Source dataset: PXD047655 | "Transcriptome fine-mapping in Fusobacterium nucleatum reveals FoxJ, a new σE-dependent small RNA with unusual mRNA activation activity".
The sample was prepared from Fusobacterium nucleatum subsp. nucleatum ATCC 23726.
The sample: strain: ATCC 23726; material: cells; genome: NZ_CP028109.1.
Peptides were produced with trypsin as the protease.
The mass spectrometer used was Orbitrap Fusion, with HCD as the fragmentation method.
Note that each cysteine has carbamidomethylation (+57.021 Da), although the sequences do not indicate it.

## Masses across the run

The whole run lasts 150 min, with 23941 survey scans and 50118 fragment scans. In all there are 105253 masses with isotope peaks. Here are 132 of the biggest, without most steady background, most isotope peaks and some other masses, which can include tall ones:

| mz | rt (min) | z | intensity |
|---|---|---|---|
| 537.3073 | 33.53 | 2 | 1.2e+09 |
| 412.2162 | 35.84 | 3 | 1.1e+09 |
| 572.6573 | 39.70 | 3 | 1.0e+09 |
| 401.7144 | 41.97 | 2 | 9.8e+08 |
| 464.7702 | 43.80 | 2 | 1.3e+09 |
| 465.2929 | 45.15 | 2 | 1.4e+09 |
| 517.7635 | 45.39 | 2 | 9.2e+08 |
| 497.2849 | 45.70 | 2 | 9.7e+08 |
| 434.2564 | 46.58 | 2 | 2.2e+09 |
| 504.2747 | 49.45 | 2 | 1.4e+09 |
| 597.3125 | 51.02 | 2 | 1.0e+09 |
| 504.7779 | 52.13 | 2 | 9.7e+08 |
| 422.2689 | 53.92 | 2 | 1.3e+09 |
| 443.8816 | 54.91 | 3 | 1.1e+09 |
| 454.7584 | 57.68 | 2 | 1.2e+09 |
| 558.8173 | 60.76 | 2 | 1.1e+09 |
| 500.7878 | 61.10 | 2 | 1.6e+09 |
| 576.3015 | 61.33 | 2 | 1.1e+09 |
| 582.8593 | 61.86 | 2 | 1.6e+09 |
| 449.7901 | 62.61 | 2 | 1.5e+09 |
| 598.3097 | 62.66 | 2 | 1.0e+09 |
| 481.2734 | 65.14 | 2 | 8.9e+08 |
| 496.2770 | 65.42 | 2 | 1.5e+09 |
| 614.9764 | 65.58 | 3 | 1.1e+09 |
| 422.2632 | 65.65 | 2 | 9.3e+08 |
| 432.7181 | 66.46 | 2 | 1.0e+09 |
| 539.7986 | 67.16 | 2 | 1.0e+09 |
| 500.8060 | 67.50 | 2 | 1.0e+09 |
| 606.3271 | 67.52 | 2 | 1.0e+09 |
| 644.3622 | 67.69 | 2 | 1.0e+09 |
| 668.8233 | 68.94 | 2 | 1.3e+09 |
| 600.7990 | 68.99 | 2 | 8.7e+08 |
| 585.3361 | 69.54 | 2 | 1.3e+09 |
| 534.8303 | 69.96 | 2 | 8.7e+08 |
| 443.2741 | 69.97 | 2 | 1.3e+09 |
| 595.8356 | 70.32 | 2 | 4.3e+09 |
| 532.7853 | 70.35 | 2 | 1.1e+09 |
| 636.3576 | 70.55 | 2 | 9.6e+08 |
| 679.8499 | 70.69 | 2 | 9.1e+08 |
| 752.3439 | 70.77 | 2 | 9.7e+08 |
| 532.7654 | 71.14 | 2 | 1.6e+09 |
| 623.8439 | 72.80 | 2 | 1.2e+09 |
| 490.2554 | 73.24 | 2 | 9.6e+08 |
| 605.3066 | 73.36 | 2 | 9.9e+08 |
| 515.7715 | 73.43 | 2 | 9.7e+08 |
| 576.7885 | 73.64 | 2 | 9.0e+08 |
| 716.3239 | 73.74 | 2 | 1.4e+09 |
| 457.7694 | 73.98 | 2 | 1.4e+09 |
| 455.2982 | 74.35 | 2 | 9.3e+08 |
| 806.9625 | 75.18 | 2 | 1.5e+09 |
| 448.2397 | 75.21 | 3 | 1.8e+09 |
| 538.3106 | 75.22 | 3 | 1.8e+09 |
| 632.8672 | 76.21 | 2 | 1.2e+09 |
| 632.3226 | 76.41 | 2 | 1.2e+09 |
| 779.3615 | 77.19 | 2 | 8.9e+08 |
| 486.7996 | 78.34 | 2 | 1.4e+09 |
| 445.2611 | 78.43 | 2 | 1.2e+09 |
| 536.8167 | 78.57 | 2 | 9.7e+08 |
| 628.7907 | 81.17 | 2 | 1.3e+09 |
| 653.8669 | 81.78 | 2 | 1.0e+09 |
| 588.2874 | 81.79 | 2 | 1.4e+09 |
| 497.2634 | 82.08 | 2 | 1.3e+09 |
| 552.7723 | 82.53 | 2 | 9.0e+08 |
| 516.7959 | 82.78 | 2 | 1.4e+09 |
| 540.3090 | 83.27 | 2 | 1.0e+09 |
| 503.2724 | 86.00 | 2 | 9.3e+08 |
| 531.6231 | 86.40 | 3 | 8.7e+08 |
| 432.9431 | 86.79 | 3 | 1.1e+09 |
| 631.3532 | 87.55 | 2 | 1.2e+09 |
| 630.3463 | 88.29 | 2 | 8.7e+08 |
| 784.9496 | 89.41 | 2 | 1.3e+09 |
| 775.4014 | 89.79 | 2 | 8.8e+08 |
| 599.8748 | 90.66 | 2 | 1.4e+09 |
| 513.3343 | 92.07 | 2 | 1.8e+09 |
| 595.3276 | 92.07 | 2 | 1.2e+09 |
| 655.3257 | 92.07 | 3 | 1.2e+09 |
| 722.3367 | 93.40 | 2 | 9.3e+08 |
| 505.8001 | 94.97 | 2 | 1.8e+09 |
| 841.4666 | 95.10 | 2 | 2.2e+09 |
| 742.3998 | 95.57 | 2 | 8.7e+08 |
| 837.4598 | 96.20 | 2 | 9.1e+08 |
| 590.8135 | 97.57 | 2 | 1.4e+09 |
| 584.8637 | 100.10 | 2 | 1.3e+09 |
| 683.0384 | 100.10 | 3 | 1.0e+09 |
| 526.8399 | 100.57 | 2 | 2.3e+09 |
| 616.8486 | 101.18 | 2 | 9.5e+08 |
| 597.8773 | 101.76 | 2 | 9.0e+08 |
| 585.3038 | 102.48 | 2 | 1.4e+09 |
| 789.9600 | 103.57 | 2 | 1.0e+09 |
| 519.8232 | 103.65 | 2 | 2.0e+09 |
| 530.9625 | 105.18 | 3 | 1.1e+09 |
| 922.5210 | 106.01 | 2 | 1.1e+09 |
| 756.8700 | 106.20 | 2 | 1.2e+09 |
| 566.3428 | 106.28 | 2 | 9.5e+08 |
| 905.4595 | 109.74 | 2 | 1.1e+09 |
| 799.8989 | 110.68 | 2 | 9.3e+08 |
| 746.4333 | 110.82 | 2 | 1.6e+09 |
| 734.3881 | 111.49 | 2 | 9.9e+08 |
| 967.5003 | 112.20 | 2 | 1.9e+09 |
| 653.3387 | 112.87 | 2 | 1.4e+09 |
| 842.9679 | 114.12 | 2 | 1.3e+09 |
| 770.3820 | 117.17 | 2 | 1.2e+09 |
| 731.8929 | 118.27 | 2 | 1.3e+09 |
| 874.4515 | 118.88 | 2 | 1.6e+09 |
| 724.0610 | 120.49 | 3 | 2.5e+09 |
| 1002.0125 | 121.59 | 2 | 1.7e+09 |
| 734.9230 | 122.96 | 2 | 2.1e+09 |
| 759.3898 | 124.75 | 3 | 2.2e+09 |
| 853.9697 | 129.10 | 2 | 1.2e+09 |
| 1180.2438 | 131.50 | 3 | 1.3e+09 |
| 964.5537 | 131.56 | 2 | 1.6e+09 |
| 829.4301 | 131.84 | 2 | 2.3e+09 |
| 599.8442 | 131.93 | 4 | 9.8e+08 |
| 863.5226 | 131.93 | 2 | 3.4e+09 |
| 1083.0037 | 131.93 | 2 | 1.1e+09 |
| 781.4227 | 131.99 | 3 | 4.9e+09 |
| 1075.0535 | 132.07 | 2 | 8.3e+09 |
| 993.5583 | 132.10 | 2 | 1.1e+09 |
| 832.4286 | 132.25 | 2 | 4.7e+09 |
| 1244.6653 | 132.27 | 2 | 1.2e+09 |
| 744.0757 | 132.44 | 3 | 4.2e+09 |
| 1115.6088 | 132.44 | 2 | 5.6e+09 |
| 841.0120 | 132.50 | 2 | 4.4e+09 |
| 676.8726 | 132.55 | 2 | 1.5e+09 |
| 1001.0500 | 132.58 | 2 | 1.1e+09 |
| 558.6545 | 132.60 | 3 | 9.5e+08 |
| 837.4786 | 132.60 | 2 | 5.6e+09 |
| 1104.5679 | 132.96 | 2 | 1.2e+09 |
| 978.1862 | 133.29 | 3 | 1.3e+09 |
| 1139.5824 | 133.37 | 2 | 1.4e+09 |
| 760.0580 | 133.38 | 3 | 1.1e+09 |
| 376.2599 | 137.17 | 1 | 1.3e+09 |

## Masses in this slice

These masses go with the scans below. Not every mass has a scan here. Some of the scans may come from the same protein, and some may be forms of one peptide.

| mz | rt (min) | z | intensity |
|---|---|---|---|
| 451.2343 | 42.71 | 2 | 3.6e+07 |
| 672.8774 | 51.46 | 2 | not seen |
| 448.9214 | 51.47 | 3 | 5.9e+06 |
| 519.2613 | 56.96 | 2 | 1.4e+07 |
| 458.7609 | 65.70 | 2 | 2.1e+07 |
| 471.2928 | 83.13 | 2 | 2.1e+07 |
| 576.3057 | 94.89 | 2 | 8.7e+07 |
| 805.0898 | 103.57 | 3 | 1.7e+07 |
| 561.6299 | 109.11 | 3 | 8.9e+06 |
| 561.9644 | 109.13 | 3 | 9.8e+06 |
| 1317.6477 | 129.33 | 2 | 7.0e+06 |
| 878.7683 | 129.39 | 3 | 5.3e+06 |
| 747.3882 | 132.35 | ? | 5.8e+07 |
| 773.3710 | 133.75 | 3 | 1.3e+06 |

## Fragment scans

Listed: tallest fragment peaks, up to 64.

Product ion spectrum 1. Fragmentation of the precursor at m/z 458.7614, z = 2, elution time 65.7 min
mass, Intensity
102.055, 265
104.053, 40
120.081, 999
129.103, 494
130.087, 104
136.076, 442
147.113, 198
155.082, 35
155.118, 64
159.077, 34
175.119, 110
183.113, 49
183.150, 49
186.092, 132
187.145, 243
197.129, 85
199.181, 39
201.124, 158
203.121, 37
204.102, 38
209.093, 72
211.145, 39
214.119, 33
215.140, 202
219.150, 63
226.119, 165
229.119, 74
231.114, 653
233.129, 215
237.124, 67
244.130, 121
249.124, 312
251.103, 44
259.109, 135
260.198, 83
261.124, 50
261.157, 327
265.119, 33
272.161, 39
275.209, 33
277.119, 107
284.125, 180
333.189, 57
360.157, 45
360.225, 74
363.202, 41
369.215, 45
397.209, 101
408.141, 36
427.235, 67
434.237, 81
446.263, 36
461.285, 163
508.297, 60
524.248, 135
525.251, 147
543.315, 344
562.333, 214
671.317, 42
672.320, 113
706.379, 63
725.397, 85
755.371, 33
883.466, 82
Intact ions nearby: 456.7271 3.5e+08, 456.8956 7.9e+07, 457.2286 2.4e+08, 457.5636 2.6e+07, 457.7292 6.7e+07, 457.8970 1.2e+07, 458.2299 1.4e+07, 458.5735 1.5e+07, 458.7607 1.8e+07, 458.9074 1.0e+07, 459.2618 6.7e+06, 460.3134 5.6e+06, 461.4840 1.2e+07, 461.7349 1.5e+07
Top hit: LPYPGELK
Posterior probability: 98%
Source protein: ATPase, AAA family (spoVK, D5RFJ7)
What each peak is: 102.055 immonium E, 129.103 y1-H2O, 130.087 y1-NH3, 136.076 immonium Y, 147.113 y1, 183.150 a2, 211.145 b2, 260.198 y2, 272.161 y5++, 446.263 y4, 543.315 y5, 706.379 y6

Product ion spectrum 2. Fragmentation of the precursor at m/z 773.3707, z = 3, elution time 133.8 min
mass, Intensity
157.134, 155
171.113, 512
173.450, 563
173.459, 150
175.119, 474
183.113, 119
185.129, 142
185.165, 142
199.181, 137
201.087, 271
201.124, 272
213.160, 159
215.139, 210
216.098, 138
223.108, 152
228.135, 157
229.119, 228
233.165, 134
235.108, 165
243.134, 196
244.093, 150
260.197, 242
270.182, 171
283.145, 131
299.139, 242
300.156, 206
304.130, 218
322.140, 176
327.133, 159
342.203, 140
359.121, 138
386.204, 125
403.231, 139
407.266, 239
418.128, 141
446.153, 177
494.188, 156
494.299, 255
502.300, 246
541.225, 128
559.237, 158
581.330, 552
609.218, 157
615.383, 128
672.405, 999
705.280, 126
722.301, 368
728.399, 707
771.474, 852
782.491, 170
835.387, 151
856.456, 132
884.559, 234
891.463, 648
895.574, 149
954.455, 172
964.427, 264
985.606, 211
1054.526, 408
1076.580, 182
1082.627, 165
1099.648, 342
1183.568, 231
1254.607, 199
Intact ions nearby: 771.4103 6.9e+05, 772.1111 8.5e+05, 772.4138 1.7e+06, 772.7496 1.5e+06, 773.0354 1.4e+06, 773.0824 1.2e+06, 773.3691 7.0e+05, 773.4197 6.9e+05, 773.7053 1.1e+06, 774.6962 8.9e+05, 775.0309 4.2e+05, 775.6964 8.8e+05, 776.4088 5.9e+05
Top hit: YSNEDLIEVAEYYFSSFIK as its M+1 isotope
Posterior probability: 99%
Source protein: ATPase, AAA family (spoVK, D5RFJ7)
What each peak is: 223.108 a2, 260.197 y2, 300.156 int. EVA, 304.130 int. FSS-H2O, 322.140 int. FSS, 342.203 int. DLI, 359.121 int. NED, 407.266 y3, 446.153 int. SNED, 494.188 b4, 494.299 y4, 581.330 y5, 609.218 b5, 705.280 b6-NH3, 722.301 b6, 728.399 y6, 835.387 b7, 891.463 y7, 964.427 b8, 1054.526 y8, 1183.568 y9, 1254.607 y10

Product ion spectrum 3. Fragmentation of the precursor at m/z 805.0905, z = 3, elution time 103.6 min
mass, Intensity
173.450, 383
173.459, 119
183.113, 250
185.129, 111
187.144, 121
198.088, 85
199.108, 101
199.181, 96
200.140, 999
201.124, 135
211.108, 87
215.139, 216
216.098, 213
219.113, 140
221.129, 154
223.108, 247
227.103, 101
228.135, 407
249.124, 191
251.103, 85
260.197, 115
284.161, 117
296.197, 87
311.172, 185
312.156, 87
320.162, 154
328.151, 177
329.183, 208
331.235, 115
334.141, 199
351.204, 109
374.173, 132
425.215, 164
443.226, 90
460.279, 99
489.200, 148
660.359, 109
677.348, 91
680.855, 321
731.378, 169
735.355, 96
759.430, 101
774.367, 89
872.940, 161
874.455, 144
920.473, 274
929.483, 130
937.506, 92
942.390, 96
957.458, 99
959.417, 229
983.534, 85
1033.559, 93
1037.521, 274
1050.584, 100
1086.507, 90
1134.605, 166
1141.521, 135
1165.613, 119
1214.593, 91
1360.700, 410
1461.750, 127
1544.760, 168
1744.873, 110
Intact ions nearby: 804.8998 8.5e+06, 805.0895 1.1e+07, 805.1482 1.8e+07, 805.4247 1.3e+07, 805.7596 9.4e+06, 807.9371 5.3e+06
Top hit: NLNTIISIDTYKYDVAEEAIK
Posterior probability: 95%
Source protein: Dihydropteroate synthase (folP, D5RF44)
What each peak is: 200.140 a2, 211.108 b2-NH3, 228.135 b2, 260.197 y2, 311.172 int. LNT-H2O, 329.183 int. LNT, 331.235 y3, 425.215 b4-H2O, 443.226 b4, 460.279 y4, 660.359 y6, 759.430 y7, 872.940 y15++, 874.455 y8, 920.473 y16-H2O++, 929.483 y16++, 1037.521 y9, 1165.613 y10, 1544.760 y13, 1744.873 y15
Probably mixed in: LPFEDANDGISYTFAITPETLGKTDDEKK, 4+, precursor 804.65. Ions: 735.355 y6, 959.417 b9, 1033.559 y9, 1134.605 y10, 1360.700 y12, 1461.750 y13

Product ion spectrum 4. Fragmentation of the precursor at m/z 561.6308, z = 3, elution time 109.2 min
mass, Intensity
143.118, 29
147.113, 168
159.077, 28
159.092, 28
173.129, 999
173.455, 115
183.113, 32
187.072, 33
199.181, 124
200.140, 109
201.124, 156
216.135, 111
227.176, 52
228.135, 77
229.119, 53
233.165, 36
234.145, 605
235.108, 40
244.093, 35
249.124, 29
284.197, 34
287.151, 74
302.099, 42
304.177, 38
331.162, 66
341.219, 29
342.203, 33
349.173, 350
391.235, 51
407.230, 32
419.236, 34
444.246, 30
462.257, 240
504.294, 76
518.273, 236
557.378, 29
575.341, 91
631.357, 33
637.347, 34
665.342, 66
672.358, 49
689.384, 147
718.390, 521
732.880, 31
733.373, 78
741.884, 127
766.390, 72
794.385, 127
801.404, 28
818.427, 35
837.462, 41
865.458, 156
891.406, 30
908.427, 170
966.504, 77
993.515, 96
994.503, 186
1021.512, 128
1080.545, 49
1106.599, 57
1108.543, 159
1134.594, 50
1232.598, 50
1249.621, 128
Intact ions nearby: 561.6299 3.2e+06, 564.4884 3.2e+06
Top hit: SLFRVDFENLIDSK
Posterior probability: 99%
Source protein: ATPase, AAA family (spoVK, D5RFJ7)
What each peak is: 147.113 y1, 173.129 a2, 183.113 b2-H2O, 199.181 int. LI-CO, 200.140 int. NL-CO, 201.124 b2, 216.135 y2-H2O, 227.176 int. LI, 228.135 int. NL, 229.119 int. ID, 234.145 y2, 244.093 int. EN, 304.177 int. FR, 331.162 y3-H2O, 341.219 int. NLI, 342.203 int. LID, 349.173 y3, 444.246 y4-H2O, 462.257 y4, 504.294 b4, 518.273 int. FRVD, 575.341 y5, 672.358 y6-NH3, 689.384 y6, 718.390 b6, 732.880 y12-H2O++, 733.373 y12-NH3++, 741.884 y12++, 801.404 y7-NH3, 818.427 y7, 837.462 a7, 865.458 b7, 966.504 a8, 994.503 b8, 1080.545 a9, 1108.543 b9

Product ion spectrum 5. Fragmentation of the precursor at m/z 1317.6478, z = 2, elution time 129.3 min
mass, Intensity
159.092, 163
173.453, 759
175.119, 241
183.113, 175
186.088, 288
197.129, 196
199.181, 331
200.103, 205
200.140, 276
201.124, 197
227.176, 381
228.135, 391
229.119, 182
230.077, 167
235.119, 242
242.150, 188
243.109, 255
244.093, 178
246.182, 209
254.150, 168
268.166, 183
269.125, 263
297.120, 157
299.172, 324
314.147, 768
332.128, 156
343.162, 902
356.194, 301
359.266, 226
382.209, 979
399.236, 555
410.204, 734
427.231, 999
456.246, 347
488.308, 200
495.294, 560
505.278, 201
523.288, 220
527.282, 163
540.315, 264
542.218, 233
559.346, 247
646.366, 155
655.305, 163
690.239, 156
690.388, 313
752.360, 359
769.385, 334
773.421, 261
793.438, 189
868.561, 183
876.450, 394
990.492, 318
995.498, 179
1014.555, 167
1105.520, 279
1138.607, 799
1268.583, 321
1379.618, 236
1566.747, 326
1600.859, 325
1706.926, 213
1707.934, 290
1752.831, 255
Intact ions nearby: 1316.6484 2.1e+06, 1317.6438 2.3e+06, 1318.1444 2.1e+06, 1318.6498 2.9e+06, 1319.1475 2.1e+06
Top hit: AGANIINDIWGLQYDNGEMAELVK
Posterior probability: 99%
Source protein: Dihydropteroate synthase (folP, D5RF44)
What each peak is: 159.092 immonium W, 200.103 b3, 243.109 int. GAN, 246.182 y2, 297.120 b4-NH3, 299.172 int. ANI, 314.147 b4, 332.128 int. EMA, 343.162 int. IND, 356.194 int. GANI, 359.266 y3, 399.236 a5, 410.204 b5-NH3, 427.231 b5, 456.246 int. IIND, 488.308 y4, 523.288 b6-NH3, 540.315 b6, 559.346 y5, 690.388 y6, 752.360 b8-NH3, 769.385 b8, 876.450 y8, 990.492 y9, 1105.520 y10, 1268.583 y11, 1379.618 y12-NH3, 1566.747 y14, 1752.831 y15

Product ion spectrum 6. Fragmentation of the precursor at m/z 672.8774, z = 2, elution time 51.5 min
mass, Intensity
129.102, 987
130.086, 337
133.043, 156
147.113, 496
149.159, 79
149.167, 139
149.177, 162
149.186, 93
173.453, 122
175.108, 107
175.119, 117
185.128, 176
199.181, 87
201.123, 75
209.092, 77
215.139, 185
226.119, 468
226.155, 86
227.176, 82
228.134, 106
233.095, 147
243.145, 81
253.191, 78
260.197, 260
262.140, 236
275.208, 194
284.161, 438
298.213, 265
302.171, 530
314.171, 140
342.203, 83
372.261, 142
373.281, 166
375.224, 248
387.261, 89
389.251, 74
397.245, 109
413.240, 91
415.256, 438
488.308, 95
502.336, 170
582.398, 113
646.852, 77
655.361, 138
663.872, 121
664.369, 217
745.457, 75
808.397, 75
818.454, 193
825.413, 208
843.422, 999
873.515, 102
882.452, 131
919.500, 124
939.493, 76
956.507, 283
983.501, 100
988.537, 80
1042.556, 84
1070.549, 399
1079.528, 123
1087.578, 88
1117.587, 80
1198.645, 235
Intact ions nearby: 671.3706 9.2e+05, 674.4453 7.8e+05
Top hit: ELDRLTDLNKK
Posterior probability: 99%
Source protein: ATPase, AAA family (spoVK, D5RFJ7)
What each peak is: 129.102 y1-H2O, 130.086 y1-NH3, 147.113 y1, 215.139 a2, 275.208 y2, 389.251 y3, 502.336 y4, 663.872 prec-H2O++, 664.369 prec-NH3++, 825.413 b7-H2O, 843.422 b7, 956.507 b8, 1042.556 a9, 1070.549 b9, 1198.645 b10
Probably mixed in: INEDGAIEISKR, 2+, precursor 672.86. Ions: 175.119 y1, 228.134 b2, 745.457 y6, 873.515 y8, 988.537 y9, 1117.587 y10

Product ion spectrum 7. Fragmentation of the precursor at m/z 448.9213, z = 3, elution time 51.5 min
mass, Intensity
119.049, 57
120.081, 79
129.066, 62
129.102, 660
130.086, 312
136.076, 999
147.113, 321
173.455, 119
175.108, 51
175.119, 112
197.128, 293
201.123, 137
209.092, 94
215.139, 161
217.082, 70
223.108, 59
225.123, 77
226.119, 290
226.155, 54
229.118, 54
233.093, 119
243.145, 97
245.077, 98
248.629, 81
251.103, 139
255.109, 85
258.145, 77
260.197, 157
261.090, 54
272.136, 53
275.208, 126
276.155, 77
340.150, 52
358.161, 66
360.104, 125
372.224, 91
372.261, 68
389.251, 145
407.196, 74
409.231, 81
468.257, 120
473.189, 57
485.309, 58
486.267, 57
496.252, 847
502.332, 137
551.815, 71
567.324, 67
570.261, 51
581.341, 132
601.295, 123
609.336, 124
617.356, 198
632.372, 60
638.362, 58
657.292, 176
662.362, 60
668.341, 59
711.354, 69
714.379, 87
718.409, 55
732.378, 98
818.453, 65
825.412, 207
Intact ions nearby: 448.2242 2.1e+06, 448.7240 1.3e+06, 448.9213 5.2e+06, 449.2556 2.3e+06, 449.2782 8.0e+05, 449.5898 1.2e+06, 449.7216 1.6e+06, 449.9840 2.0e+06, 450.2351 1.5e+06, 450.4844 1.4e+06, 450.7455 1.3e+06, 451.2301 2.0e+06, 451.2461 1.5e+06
Same neutral mass as scan 6, in a different charge state and at about the same time. Recurring here: scan 6's y1, y2, y3 and y4.
Top hit: ELDRLTDLNKK
Posterior probability: 99%
Source protein: ATPase, AAA family (spoVK, D5RFJ7)
What each peak is: 129.102 y1-H2O, 130.086 y1-NH3, 147.113 y1, 215.139 a2, 225.123 b2-H2O, 248.629 b4-H2O++, 275.208 y2, 340.150 b3-H2O, 358.161 b3, 372.224 y3-NH3, 389.251 y3, 485.309 y4-NH3, 486.267 int. DRLT, 496.252 b4-H2O, 502.332 y4, 551.815 y9++, 609.336 b5-H2O, 617.356 y5, 718.409 y6, 825.412 b7-H2O

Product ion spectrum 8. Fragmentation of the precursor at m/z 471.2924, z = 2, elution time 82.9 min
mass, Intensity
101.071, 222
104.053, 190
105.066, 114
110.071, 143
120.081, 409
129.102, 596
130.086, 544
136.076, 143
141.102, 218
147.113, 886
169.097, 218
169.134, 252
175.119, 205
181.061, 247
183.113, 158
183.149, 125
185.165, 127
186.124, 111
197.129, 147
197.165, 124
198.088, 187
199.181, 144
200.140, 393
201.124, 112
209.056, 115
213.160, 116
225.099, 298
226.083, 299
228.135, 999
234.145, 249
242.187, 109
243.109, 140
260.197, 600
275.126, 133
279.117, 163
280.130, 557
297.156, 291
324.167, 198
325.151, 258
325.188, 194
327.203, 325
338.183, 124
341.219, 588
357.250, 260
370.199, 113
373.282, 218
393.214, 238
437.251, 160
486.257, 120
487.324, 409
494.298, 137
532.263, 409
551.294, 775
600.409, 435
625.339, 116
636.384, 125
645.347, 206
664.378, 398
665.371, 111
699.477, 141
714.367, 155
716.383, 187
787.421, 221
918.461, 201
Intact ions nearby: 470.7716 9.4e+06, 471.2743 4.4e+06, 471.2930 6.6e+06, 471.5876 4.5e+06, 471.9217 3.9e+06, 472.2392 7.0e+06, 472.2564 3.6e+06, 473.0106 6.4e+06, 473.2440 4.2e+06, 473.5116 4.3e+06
Top hit: QNVLNLIK
Posterior probability: 99%
Source protein: ATPase, AAA family (spoVK, D5RFJ7)
What each peak is: 101.071 a1, 129.102 y1-H2O, 130.086 y1-NH3, 147.113 y1, 225.099 b2-H2O, 226.083 b2-NH3, 242.187 y2-H2O, 243.109 b2, 260.197 y2, 324.167 b3-H2O, 325.151 b3-NH3, 327.203 int. NVL, 341.219 int. LNL, 373.282 y3, 437.251 b4-H2O, 487.324 y4, 551.294 b5-H2O, 600.409 y5, 664.378 b6-H2O, 699.477 y6

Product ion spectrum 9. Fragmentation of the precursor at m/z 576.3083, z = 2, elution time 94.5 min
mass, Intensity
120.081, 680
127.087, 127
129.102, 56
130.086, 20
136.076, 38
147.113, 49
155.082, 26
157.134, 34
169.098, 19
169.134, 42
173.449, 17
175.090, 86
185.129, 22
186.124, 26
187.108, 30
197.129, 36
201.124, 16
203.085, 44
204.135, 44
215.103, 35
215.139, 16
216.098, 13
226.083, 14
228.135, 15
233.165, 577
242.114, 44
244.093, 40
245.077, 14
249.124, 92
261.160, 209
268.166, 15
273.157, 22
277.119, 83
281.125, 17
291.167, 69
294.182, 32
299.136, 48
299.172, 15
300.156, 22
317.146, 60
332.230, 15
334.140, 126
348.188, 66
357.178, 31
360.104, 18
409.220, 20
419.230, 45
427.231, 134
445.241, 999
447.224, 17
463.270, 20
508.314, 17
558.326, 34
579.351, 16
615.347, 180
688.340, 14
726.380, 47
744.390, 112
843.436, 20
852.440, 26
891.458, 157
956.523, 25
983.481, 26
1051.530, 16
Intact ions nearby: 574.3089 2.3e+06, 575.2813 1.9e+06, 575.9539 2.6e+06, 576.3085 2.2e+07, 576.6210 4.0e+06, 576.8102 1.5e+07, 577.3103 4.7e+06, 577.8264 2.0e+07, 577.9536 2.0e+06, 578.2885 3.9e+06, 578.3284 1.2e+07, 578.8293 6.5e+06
Top hit: FLFEGLPGSGK
Posterior probability: 99%
Source protein: ATPase, AAA family (spoVK, D5RFJ7)
What each peak is: 120.081 immonium F, 127.087 int. PG-CO, 129.102 y1-H2O, 130.086 y1-NH3, 147.113 y1, 155.082 int. PG, 186.124 y2-H2O, 187.108 y2-NH3, 204.135 y2, 233.165 a2, 242.114 int. PGS, 249.124 int. FE-CO, 261.160 b2, 268.166 int. GLP, 273.157 y3-H2O, 277.119 int. FE, 291.167 y3, 299.136 int. PGSG, 299.172 y7-H2O++, 300.156 int. EGL, 334.140 int. FEG, 348.188 y4, 427.231 y5-H2O, 445.241 y5, 447.224 int. LFEG, 558.326 y6, 615.347 y7, 726.380 y8-H2O, 744.390 y8, 843.436 b8-H2O, 891.458 y9
Probably mixed in: AMALNEIMFQNMGKK, 3+, precursor 575.95. Ions: 203.085 b2, 332.230 y3, 463.270 y4, 852.440 y7, 983.481 y8

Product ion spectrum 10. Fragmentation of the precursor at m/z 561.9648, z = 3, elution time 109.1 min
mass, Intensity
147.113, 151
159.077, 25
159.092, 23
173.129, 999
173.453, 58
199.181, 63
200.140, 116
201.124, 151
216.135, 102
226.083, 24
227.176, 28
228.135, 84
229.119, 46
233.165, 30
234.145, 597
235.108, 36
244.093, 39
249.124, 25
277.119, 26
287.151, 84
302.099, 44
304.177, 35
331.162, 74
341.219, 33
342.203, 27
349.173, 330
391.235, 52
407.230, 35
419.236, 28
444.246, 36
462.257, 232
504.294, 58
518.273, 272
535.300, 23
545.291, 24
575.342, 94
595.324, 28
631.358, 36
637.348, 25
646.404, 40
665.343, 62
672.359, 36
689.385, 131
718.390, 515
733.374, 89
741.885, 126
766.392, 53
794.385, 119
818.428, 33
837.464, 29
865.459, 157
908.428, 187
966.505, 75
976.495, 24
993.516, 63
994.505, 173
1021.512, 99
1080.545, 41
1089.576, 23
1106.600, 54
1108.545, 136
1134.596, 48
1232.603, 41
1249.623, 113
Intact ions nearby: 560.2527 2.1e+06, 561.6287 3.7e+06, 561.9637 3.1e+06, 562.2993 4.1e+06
Top hit: SLFRVDFENLIDSK as its M+1 isotope
Posterior probability: 99%
Source protein: ATPase, AAA family (spoVK, D5RFJ7)
What each peak is: 147.113 y1, 173.129 a2, 199.181 int. LI-CO, 200.140 int. NL-CO, 201.124 b2, 216.135 y2-H2O, 226.083 int. EN-H2O, 227.176 int. LI, 228.135 int. NL, 229.119 int. ID, 234.145 y2, 244.093 int. EN, 249.124 int. FE-CO, 277.119 int. FE, 304.177 int. FR, 331.162 y3-H2O, 341.219 int. NLI, 342.203 int. LID, 349.173 y3, 444.246 y4-H2O, 462.257 y4, 504.294 b4, 518.273 int. FRVD, 575.342 y5, 672.359 y6-NH3, 689.385 y6, 718.390 b6, 733.374 y12-NH3++, 741.885 y12++, 818.428 y7, 837.464 a7, 865.459 b7, 966.505 a8, 976.495 b8-H2O, 994.505 b8, 1080.545 a9, 1108.545 b9

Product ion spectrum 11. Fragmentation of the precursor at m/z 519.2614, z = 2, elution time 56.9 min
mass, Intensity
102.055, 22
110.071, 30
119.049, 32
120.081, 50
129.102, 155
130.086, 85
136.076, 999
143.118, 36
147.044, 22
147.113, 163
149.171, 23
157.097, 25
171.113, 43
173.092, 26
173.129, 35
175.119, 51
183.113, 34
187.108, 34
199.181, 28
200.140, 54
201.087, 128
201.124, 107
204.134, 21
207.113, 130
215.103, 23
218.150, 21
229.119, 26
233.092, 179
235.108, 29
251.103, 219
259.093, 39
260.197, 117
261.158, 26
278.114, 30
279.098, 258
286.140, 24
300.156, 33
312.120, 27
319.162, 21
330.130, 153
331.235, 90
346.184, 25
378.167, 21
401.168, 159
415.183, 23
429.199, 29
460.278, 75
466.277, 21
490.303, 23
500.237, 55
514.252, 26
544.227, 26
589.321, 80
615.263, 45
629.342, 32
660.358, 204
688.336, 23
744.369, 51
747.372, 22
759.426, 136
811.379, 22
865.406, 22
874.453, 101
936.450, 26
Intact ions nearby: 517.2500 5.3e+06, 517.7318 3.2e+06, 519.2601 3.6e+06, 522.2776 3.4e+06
Against scan 3, the neutral mass is about 1375.74 Da lighter. Shared peaks include scan 3's y2, y3, y4, y6, y7 and y8.
Top hit: YDVAEEAIK
Posterior probability: 99%
Source protein: Dihydropteroate synthase (folP, D5RF44)
What each peak is: 102.055 immonium E, 129.102 y1-H2O, 130.086 y1-NH3, 136.076 immonium Y, 143.118 int. VA-CO, 147.113 y1, 171.113 int. VA, 173.092 int. AE-CO, 187.108 int. DV-CO, 201.087 int. AE, 215.103 int. DV, 251.103 a2, 259.093 int. EE, 260.197 y2, 279.098 b2, 286.140 int. DVA, 300.156 int. VAE, 312.120 int. AEE-H2O, 330.130 int. AEE, 331.235 y3, 378.167 b3, 401.168 int. AEEA, 415.183 int. DVAE, 429.199 int. VAEE, 460.278 y4, 589.321 y5, 660.358 y6, 759.426 y7, 874.453 y8

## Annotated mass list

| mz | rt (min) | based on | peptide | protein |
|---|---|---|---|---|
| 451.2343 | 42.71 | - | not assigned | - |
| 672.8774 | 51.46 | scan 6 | ELDRLTDLNKK | spoVK |
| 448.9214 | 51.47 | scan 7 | ELDRLTDLNKK | spoVK |
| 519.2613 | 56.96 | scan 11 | YDVAEEAIK | folP |
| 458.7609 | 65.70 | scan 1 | LPYPGELK | spoVK |
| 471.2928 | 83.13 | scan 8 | QNVLNLIK | spoVK |
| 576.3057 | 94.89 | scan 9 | FLFEGLPGSGK | spoVK |
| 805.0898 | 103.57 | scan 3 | NLNTIISIDTYKYDVAEEAIK | folP |
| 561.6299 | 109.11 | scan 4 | SLFRVDFENLIDSK | spoVK |
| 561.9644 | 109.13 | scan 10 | SLFRVDFENLIDSK as its M+1 isotope | spoVK |
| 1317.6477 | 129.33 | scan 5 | AGANIINDIWGLQYDNGEMAELVK | folP |
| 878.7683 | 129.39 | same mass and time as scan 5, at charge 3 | AGANIINDIWGLQYDNGEMAELVK | folP |
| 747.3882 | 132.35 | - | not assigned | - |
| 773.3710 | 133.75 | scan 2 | YSNEDLIEVAEYYFSSFIK as its M+1 isotope | spoVK |

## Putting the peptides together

- Scans 1, 2, 4, 6, 7, 8, 9 and 10: 6 peptides of ATPase, AAA family (spoVK, D5RFJ7). These scans cover residues 37-44, 136-146, 160-173, 230-240, 270-288 and 310-317 of its 388 residues.
- Scans 3, 5 and 11: 3 peptides of Dihydropteroate synthase (folP, D5RF44). These scans cover residues 90-134 of its 275 residues.